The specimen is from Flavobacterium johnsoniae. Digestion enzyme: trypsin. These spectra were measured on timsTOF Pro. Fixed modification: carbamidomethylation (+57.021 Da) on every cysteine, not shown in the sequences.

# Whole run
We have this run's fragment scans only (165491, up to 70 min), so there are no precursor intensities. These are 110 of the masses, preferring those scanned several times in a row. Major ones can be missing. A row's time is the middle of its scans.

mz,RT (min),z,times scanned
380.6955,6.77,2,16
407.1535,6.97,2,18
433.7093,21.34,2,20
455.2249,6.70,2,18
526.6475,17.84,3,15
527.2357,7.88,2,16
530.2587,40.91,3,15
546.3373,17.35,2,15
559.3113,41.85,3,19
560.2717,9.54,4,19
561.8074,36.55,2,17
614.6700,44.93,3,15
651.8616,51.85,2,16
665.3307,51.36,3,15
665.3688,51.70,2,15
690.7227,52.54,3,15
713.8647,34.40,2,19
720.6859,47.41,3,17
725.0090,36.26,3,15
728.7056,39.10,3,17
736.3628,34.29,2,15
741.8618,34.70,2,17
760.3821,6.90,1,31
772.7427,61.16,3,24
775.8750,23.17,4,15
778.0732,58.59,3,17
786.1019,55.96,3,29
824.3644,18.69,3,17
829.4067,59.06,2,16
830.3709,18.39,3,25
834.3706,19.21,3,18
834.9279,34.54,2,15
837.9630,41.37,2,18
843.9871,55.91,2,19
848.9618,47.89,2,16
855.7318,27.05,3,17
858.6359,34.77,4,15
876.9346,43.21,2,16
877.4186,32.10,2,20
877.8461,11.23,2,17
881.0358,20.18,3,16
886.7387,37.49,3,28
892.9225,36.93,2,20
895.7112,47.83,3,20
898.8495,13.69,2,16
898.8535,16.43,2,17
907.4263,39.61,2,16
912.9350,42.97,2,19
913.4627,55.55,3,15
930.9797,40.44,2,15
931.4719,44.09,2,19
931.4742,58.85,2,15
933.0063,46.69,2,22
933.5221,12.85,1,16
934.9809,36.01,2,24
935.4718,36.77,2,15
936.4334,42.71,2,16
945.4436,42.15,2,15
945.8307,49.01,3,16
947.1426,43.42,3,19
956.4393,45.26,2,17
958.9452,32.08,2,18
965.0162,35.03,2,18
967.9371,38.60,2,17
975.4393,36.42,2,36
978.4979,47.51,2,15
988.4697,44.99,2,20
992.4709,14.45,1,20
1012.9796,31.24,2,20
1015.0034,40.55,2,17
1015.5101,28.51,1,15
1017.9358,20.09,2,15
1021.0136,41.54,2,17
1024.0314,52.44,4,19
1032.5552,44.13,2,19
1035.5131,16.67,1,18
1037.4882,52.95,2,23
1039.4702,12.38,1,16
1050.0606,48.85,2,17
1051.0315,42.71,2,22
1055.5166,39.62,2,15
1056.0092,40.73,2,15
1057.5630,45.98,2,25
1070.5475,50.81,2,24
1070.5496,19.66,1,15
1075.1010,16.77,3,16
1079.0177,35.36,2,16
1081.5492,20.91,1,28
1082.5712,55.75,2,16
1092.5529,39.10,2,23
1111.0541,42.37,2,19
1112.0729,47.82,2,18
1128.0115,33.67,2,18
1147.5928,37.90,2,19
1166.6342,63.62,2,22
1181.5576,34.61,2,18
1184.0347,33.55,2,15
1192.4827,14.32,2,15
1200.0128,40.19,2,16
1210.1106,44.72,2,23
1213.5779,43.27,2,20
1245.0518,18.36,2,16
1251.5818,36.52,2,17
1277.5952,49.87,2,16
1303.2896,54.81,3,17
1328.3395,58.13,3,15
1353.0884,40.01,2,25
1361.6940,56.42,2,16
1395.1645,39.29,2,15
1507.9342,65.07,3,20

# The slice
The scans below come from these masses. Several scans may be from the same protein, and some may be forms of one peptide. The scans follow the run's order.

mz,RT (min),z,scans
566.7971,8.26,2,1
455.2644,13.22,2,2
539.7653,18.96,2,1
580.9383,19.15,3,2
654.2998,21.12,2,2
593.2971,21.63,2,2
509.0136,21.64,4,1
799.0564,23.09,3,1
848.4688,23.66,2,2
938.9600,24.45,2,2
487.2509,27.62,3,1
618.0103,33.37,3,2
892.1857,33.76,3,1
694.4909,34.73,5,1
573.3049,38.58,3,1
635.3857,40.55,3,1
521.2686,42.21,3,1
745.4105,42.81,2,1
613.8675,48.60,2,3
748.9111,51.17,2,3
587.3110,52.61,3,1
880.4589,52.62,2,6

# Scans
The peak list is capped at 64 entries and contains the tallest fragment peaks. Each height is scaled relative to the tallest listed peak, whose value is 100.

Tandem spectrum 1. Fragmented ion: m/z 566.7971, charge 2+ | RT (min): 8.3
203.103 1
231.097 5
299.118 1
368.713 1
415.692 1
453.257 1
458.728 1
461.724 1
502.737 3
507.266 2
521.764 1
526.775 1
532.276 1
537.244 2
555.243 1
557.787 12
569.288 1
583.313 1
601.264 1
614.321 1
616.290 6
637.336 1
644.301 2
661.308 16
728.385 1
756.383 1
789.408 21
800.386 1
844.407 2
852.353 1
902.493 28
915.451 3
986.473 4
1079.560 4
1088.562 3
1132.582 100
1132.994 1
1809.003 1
Ranking:
  TEIKEENAAK - 0.99
Peak annotations:
- 203.103: a2
- 231.097: b2
- 507.266: y9-H2O(2+)
- 532.276: y5
- 557.787: p-H2O(2+)
- 583.313: b5-H2O
- 644.301: y6-NH3
- 661.308: y6
- 789.408: y7
- 844.407: b7
- 902.493: y8
- 915.451: b8
- 986.473: b9
- 1132.582: p

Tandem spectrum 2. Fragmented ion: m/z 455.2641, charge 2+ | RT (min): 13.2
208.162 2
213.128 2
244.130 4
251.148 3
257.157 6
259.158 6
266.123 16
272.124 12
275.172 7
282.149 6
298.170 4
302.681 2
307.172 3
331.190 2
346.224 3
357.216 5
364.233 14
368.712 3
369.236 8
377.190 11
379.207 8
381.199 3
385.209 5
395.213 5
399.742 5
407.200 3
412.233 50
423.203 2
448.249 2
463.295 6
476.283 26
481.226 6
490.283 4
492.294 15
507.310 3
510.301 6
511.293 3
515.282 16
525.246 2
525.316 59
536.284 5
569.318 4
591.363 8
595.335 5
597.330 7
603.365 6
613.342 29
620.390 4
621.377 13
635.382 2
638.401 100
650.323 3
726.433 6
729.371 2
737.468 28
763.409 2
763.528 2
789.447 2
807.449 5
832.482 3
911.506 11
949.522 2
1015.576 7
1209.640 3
Ranking:
  GDVLIHQK - 0.99
Peak annotations:
- 244.130: a3
- 266.123: HQ internal
- 272.124: b3
- 275.172: y2
- 357.216: a4
- 364.233: LIH internal
- 369.236: y6(2+)
- 379.207: IHQ internal
- 385.209: b4
- 412.233: y3
- 492.294: LIHQ internal
- 525.316: y4
- 621.377: y5-NH3
- 638.401: y5
- 737.468: y6
- 763.409: b7

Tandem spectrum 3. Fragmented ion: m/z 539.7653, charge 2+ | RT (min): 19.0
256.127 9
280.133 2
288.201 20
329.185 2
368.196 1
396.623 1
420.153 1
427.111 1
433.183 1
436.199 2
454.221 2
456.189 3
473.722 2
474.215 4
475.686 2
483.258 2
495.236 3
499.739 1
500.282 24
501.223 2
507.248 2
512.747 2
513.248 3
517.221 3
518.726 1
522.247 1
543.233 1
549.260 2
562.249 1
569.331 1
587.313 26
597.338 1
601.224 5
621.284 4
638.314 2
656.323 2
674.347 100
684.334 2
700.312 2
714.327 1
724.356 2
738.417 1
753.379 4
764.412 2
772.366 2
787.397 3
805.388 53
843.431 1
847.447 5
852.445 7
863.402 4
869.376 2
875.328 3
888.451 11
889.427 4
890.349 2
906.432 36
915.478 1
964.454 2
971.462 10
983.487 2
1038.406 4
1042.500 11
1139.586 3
Ranking:
  ATTMSSPDIR - 0.99
Peak annotations:
- 256.127: b3-H2O
- 288.201: y2
- 483.258: y4-NH3
- 495.236: y9-H2O(2+)
- 500.282: y4
- 587.313: y5
- 674.347: y6
- 805.388: y7
- 906.432: y8

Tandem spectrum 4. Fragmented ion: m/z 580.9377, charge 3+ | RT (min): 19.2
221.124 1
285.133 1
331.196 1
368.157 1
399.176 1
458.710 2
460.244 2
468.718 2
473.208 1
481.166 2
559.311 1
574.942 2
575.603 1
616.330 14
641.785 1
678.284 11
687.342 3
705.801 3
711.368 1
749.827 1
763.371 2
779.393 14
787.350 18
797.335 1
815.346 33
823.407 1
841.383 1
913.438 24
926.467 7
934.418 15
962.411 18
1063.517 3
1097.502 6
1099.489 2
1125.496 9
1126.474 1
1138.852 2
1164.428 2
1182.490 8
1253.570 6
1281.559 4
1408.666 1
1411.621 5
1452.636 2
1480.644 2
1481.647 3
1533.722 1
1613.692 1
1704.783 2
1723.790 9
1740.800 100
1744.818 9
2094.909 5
Ranking:
  YNREDHFYGVESPK - 0.99
Peak annotations:
- 331.196: y3
- 399.176: b6-H2O(2+)
- 460.244: y4
- 559.311: y5
- 574.942: p-H2O(3+)
- 616.330: y6
- 678.284: b5
- 705.801: b11(2+)
- 779.393: y7
- 787.350: a6
- 797.335: b6-H2O
- 815.346: b6
- 926.467: y8
- 934.418: a7
- 962.411: b7
- 1063.517: y9
- 1125.496: b8
- 1182.490: b9
- 1253.570: a10
- 1281.559: b10
- 1740.800: p

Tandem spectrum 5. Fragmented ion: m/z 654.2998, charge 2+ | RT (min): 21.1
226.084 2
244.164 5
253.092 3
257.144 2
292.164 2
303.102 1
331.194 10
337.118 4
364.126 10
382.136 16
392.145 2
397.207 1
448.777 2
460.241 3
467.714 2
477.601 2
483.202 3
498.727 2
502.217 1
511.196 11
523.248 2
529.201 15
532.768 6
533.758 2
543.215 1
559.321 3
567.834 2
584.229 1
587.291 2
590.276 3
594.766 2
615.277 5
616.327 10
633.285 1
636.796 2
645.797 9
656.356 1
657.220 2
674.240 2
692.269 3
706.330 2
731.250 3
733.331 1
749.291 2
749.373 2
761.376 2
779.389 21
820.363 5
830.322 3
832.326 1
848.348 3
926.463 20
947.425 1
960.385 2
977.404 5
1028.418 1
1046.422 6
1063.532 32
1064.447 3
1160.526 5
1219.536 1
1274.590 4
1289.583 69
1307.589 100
Relative to scan 4, this peptide measures about 433.21 Da lighter. Recurring here: scan 4's y3, y4, y6, y7, y8 and y9. Moved by the same mass: that scan's b6 to 382.136 (b3 here), b7 to 529.201 (b4 here), b9 to 749.291 (b6 here), b10 to 848.348 (b7 here).
Ranking:
  EDHFYGVESPK - 0.99
Peak annotations:
- 244.164: y2
- 253.092: DH internal
- 331.194: y3
- 364.126: b3-H2O
- 382.136: b3
- 460.241: y4
- 511.196: b4-H2O
- 529.201: b4
- 616.327: y6
- 645.797: p-NH3(2+)
- 692.269: b5
- 749.291: b6
- 761.376: y7-H2O
- 779.389: y7
- 820.363: a7
- 848.348: b7
- 926.463: y8
- 977.404: b8
- 1046.422: b9-H2O
- 1063.532: y9
- 1064.447: b9
- 1160.526: y10-H2O
- 1307.589: p

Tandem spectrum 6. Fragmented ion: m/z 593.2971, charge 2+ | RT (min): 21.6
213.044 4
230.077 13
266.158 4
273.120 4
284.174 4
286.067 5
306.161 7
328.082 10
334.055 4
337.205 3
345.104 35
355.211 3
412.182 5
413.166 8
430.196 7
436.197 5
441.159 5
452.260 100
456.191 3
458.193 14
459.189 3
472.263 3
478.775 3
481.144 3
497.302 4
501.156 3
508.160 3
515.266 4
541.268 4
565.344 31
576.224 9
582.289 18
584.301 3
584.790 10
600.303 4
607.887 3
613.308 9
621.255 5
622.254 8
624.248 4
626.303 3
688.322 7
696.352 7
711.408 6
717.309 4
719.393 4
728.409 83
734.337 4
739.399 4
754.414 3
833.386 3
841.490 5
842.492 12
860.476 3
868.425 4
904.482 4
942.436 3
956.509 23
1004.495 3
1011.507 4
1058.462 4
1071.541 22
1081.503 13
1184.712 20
Ranking:
  NDDIYIPAHK - 0.99
Peak annotations:
- 230.077: b2
- 284.174: y2
- 328.082: b3-NH3
- 345.104: b3
- 355.211: y3
- 430.196: a4
- 441.159: b4-NH3
- 452.260: y4
- 458.193: b4
- 565.344: y5
- 584.301: p-H2O(2+)
- 584.790: p-NH3(2+)
- 621.255: b5
- 717.309: b6-NH3
- 728.409: y6
- 734.337: b6
- 841.490: y7
- 956.509: y8
- 1071.541: y9

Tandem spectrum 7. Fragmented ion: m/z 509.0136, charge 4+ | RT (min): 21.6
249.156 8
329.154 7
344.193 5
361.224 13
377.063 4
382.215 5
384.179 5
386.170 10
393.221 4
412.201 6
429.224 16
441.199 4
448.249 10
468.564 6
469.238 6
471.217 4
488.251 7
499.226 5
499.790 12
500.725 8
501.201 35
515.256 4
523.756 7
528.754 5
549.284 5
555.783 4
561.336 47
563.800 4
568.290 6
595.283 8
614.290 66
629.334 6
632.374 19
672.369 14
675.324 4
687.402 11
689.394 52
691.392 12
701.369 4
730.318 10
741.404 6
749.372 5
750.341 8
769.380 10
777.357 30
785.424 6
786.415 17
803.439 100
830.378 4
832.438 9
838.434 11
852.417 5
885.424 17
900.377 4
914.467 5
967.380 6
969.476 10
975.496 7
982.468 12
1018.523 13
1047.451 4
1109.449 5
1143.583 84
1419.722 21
Ranking:
  RNDDIYIPAHKDGYEVK - 0.90
Peak annotations:
- 488.251: y8(2+)
- 501.201: b4
- 515.256: y9-NH3(2+)
- 549.284: PAHKD internal
- 614.290: b5
- 701.369: y12-H2O(2+)
- 777.357: b6
- 838.434: y7
- 885.424: b15-H2O(2+)
- 969.476: b8-H2O
- 975.496: y8
- 1143.583: y10
- 1419.722: y12
Probably mixed in: DVNGAISSVR, 2+, precursor 509.27. Ions: b4 386.170, y5 561.336, y6 632.374, y7 689.394, y8 803.439

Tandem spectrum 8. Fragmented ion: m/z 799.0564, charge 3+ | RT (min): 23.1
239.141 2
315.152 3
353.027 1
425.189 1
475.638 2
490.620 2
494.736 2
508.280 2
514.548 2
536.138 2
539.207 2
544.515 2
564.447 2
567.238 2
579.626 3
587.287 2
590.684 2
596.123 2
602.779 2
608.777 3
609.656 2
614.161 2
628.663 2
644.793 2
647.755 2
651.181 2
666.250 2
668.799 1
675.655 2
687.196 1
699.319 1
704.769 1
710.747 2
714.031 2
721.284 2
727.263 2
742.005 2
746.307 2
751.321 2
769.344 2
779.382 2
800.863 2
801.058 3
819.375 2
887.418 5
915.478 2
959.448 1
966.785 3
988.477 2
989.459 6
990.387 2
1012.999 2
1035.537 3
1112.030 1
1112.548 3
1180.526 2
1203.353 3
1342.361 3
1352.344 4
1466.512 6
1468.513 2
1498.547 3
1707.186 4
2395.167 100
Ranking:
  TASIYKEEEKLDTPGQQGGGMR - 0.60
Peak annotations:
- 494.736: y10(2+)
- 887.418: y9
- 988.477: y10
- 1112.030: y20(2+)
- 2395.167: p

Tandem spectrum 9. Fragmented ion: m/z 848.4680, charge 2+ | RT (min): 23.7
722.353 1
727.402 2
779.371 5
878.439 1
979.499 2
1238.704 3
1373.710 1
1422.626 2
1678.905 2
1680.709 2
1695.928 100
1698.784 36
Ranking:
  IEGGTPLKGEITPQGAK - 0.60
Peak annotations:
- 727.402: y15(2+)
- 1238.704: y12
- 1695.928: p

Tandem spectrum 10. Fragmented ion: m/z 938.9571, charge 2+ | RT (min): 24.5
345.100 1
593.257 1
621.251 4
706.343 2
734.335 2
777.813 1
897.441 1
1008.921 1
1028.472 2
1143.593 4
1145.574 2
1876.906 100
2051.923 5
Compared with scan 6, this peptide measures about 691.32 Da heavier. The peaks in common include scan 6's b3, b5 and b6. Shifted by that mass: scan 6's y4 to 1143.593 (y10 here).
Ranking:
  NDDIYIPAHKDGYEVK - 0.60
Peak annotations:
- 345.100: b3
- 593.257: a5
- 621.251: b5
- 706.343: a6
- 734.335: b6
- 1143.593: y10
- 1876.906: p

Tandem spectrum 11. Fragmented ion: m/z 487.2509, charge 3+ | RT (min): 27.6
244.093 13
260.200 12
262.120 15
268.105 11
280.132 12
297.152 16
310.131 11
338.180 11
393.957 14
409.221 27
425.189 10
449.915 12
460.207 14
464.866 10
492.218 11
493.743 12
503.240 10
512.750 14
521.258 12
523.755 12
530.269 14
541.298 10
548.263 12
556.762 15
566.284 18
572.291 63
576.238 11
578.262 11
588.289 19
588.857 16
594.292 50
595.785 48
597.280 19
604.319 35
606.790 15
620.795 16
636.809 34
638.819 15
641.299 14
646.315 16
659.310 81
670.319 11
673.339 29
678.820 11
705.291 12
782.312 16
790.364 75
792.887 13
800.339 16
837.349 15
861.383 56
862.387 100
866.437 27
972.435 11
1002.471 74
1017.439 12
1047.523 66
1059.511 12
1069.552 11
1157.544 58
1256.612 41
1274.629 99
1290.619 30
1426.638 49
Ranking:
  AVVMGHNFESQLK - 0.90
Peak annotations:
- 260.200: y2
- 521.258: y9-H2O(2+)
- 530.269: y9(2+)
- 595.785: y10(2+)
- 604.319: y5
- 636.809: y11-NH3(2+)
- 1059.511: y9

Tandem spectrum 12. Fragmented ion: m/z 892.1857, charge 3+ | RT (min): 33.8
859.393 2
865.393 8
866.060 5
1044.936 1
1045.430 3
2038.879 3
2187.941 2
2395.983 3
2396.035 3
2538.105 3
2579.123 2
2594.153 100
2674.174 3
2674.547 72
Ranking:
  KVTAPVVKPAVIEPITEIKEENAAK - 0.60
Peak annotations:
- 2674.547: p

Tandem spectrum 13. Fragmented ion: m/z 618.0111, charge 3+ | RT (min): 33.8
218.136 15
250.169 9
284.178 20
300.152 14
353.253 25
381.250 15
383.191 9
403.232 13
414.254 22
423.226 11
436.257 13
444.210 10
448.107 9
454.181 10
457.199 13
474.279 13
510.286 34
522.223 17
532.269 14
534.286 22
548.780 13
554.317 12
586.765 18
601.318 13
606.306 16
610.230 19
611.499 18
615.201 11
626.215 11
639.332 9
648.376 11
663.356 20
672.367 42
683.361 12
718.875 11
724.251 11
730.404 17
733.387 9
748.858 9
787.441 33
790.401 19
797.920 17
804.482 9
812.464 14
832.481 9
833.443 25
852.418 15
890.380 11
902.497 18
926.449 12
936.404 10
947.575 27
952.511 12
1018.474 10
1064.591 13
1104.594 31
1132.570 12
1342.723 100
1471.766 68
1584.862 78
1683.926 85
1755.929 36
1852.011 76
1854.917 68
Ranking:
  PAVIEPITEIKEENAAK - 0.99
Peak annotations:
- 353.253: a4
- 381.250: b4
- 403.232: y4
- 510.286: b5
- 532.269: y5
- 554.317: PITEI internal
- 663.356: y12-NH3(2+)
- 833.443: y15-H2O(2+)
- 902.497: y8
- 1132.570: y10
- 1342.723: y12
- 1471.766: y13
- 1584.862: y14
- 1683.926: y15
- 1852.011: p

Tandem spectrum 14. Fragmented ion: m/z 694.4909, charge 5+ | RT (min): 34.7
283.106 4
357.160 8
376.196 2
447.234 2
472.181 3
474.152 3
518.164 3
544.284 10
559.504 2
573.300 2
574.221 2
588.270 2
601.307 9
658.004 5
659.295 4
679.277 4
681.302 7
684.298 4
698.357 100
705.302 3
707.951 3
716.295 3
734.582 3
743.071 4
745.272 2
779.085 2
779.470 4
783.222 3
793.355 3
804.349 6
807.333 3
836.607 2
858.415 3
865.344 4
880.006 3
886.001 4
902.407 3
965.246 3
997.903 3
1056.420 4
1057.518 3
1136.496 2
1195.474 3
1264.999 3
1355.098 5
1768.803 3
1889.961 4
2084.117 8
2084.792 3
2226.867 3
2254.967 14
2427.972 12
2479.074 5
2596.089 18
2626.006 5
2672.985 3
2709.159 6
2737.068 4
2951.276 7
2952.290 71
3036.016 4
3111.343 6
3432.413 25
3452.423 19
Ranking: no peptide assigned

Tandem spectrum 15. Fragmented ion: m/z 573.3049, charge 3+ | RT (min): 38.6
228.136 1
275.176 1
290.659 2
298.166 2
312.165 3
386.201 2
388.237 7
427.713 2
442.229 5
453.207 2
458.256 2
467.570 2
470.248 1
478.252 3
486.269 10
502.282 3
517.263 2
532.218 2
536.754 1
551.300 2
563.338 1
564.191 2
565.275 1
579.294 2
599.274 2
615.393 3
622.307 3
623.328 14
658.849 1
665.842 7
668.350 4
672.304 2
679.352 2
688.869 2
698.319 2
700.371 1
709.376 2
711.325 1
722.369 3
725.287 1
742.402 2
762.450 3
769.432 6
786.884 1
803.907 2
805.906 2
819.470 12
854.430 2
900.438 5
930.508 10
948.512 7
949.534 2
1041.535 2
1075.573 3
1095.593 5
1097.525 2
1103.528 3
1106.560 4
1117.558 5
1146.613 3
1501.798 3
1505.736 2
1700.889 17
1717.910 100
Ranking:
  RLDTHFEGFINLGAK - 0.99
Peak annotations:
- 275.176: y3
- 312.165: b5(2+)
- 486.269: b4
- 615.393: y6
- 623.328: b5
- 665.842: b11(2+)
- 722.369: b12(2+)
- 762.450: y7
- 819.470: y8
- 930.508: y9-H2O
- 948.512: y9
- 1095.593: y10
- 1103.528: b9
- 1717.910: p

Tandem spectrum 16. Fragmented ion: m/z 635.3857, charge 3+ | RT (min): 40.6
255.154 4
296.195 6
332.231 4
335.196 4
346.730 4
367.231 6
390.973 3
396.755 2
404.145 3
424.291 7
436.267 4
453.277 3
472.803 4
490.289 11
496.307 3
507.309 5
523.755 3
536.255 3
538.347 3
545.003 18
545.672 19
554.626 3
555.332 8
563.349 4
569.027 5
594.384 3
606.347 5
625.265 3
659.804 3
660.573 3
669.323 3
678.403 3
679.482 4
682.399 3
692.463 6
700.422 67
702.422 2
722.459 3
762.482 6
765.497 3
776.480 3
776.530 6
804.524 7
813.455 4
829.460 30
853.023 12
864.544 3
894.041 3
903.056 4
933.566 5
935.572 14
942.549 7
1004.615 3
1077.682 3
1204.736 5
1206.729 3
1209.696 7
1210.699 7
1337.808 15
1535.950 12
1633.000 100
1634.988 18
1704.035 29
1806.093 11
Ranking:
  VTAPVVKPAVIEPITEIK - 0.99
Peak annotations:
- 296.195: PVV internal
- 396.755: b8(2+)
- 424.291: PVVK internal
- 472.803: b10-H2O(2+)
- 490.289: y4
- 538.347: b11(2+)
- 545.003: y15(3+)
- 700.422: y6
- 829.460: y7
- 894.041: y17-H2O(2+)
- 903.056: y17(2+)
- 942.549: y8
- 1204.736: b12
- 1209.696: y11
- 1210.699: y11 iso1
- 1337.808: y12
- 1535.950: y14
- 1633.000: y15
- 1704.035: y16

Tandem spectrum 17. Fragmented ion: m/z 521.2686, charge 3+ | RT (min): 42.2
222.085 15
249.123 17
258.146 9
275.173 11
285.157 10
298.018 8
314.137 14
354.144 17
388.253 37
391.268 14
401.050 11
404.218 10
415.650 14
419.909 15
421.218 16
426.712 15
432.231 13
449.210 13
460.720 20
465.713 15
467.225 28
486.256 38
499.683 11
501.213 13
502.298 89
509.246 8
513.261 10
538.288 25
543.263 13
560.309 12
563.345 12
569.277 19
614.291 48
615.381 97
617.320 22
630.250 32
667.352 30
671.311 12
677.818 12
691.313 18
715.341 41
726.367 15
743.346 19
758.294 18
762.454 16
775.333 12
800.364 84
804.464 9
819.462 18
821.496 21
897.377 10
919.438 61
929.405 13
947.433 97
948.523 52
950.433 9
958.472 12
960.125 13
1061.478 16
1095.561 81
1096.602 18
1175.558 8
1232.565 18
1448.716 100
Compared with scan 15, this peptide measures about 156.11 Da lighter. The peaks in common include scan 15's y3, y6, y7, y8 and y9. Moved by the same mass: scan 15's b5 to 467.225 (b4 here), b9 to 947.433 (b8 here).
Ranking:
  LDTHFEGFINLGAK - 0.99
Peak annotations:
- 258.146: y3-NH3
- 275.173: y3
- 285.157: NLG internal
- 354.144: DTH internal
- 388.253: y4
- 449.210: b4-H2O
- 467.225: b4
- 501.213: DTHF internal
- 502.298: y5
- 614.291: b5
- 615.381: y6
- 667.352: y12(2+)
- 715.341: a6
- 743.346: b6
- 762.454: y7
- 800.364: b7
- 819.462: y8
- 919.438: a8
- 929.405: b8-H2O
- 947.433: b8
- 948.523: y9
- 1448.716: y13

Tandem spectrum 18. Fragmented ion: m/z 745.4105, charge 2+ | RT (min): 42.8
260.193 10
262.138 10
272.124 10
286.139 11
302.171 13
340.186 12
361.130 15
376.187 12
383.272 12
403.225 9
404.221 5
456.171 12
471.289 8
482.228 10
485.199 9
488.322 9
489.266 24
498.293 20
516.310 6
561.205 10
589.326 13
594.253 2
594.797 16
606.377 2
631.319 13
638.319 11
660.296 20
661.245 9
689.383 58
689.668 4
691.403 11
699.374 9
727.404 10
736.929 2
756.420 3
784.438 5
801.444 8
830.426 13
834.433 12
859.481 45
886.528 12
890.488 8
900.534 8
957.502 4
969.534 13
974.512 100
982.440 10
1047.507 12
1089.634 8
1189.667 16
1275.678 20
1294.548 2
Ranking: unassigned

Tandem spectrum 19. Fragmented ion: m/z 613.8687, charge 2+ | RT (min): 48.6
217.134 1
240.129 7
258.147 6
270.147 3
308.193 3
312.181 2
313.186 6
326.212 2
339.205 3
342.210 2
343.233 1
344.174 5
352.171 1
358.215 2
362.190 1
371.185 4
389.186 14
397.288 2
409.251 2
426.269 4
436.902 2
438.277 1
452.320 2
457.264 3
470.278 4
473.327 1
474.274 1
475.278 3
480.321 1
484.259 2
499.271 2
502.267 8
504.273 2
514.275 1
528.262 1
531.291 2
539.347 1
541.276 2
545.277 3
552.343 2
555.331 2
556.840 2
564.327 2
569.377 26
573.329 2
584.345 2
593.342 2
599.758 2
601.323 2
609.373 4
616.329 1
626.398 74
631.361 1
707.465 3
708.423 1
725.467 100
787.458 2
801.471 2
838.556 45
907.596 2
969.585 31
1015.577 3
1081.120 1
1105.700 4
Ranking:
  GSIMIVGPLLAR - 0.90
Peak annotations:
- 258.147: b3
- 342.210: y3-NH3
- 358.215: IMI internal
- 389.186: b4
- 474.274: a5
- 484.259: b5-H2O
- 502.267: b5
- 552.343: y5-NH3
- 569.377: y5
- 609.373: y6-NH3
- 626.398: y6
- 725.467: y7
- 838.556: y8
- 969.585: y9

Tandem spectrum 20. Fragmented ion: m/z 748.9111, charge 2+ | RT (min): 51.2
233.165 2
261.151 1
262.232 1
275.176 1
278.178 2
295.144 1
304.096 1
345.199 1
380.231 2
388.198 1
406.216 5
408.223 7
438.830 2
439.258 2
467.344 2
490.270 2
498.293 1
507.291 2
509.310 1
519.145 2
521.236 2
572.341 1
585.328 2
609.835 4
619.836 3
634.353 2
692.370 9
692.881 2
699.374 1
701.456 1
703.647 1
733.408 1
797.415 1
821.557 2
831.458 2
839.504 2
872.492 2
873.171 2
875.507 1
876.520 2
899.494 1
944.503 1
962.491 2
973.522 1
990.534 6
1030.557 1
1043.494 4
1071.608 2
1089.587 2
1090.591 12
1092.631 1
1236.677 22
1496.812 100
Ranking:
  LFFVDKLIDMGAK - 0.99
Peak annotations:
- 233.165: a2
- 275.176: y3
- 304.096: DMG internal
- 380.231: a3
- 406.216: y4
- 408.223: b3
- 490.270: FVDK internal
- 507.291: b4
- 521.236: y5
- 609.835: y11-H2O(2+)
- 692.370: y12(2+)
- 875.507: y8
- 990.534: y9
- 1071.608: y10-H2O
- 1089.587: y10
- 1236.677: y11
- 1496.812: p

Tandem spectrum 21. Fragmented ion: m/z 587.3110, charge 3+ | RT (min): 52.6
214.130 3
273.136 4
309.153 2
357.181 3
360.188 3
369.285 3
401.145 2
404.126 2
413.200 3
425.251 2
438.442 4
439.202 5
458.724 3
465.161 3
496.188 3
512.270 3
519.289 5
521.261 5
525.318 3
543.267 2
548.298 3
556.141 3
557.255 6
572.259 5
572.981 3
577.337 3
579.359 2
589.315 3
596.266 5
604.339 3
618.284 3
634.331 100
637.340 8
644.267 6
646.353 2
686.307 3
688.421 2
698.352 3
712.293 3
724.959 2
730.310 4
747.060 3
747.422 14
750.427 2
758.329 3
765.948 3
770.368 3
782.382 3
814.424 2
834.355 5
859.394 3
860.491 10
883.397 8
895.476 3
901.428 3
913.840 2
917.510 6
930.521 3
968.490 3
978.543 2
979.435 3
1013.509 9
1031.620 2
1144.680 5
Ranking:
  NVSWENLGLIPNTFR - 0.90
Peak annotations:
- 309.153: y5-NH3(2+)
- 634.331: y5
- 637.340: y11(2+)
- 712.293: b6-H2O
- 730.310: b6
- 747.422: y6
- 814.424: y14-H2O(2+)
- 860.491: y7
- 883.397: b8-NH3
- 917.510: y8
- 1013.509: b9

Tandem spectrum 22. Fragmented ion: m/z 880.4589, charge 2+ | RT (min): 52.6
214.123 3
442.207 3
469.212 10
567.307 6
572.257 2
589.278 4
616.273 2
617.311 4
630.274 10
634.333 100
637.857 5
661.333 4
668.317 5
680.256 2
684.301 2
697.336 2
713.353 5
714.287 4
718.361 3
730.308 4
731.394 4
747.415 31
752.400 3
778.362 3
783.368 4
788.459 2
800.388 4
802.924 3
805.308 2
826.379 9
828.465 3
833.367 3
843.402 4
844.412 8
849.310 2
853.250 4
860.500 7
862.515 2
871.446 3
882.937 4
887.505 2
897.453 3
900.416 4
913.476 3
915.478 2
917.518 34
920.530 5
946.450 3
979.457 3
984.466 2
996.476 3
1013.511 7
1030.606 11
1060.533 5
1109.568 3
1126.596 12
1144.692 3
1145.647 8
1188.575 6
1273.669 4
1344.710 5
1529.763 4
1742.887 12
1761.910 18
Same neutral mass as scan 21, at another charge and at about the same time. The peaks in common include scan 21's b6, b9, y5, y6, y7 and y8.
Ranking:
  NVSWENLGLIPNTFR - 0.99
Peak annotations:
- 469.212: b4-H2O
- 616.273: b5
- 617.311: y5-NH3
- 634.333: y5
- 730.308: b6
- 747.415: y6
- 826.379: b7-NH3
- 843.402: b7
- 860.500: y7
- 871.446: p-H2O(2+)
- 900.416: b8
- 917.518: y8
- 996.476: b9-NH3
- 1013.511: b9
- 1030.606: y9
- 1109.568: b10-NH3
- 1126.596: b10
- 1273.669: y11
- 1529.763: y13-NH3

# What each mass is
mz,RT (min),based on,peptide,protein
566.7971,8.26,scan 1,TEIKEENAAK,Uncharacterized protein (A0A1M5ILU5)
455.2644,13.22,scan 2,GDVLIHQK,murA
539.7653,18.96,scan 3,ATTMSSPDIR,murA
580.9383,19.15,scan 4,YNREDHFYGVESPK,murA
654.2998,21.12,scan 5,EDHFYGVESPK,murA
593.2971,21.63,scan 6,NDDIYIPAHK,murA
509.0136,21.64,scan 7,RNDDIYIPAHKDGYEVK,murA
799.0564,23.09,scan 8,TASIYKEEEKLDTPGQQGGGMR (uncertain),"GLPGLI family protein (A0A1M5GKU0), if the peptide is right"
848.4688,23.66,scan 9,IEGGTPLKGEITPQGAK (uncertain),"murA, if the peptide is right"
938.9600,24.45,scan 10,NDDIYIPAHKDGYEVK (uncertain),"murA, if the peptide is right"
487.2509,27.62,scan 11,AVVMGHNFESQLK,murA
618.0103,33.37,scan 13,PAVIEPITEIKEENAAK,Uncharacterized protein (A0A1M5ILU5)
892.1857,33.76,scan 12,KVTAPVVKPAVIEPITEIKEENAAK (uncertain),"Uncharacterized protein (A0A1M5ILU5), if the peptide is right"
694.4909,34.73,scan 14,not assigned,-
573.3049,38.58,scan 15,RLDTHFEGFINLGAK,murA
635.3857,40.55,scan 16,VTAPVVKPAVIEPITEIK,Uncharacterized protein (A0A1M5ILU5)
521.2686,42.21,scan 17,LDTHFEGFINLGAK,murA
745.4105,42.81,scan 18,not assigned,-
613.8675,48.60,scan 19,GSIMIVGPLLAR,murA
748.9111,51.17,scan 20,LFFVDKLIDMGAK,murA
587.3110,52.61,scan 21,NVSWENLGLIPNTFR,murA
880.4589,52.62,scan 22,NVSWENLGLIPNTFR,murA

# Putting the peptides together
- Scans 1, 13 and 16: 3 peptides of Uncharacterized protein (SAMN05444388_102164, A0A1M5ILU5). These scans cover residues 91-114 of its 206 residues. Scan 12 may belong here too.
- Scans 2, 3, 4, 5, 6, 7, 11, 15, 17, 19, 20, 21 and 22: 12 peptides of UDP-N-acetylglucosamine 1-carboxyvinyltransferase (murA, A0A1M5KM26). These scans cover residues 98-109, 127-141, 144-157, 262-276, 285-301, 336-343, 349-361 and 370-392 of its 437 residues. Scans 9 and 10 may belong here too.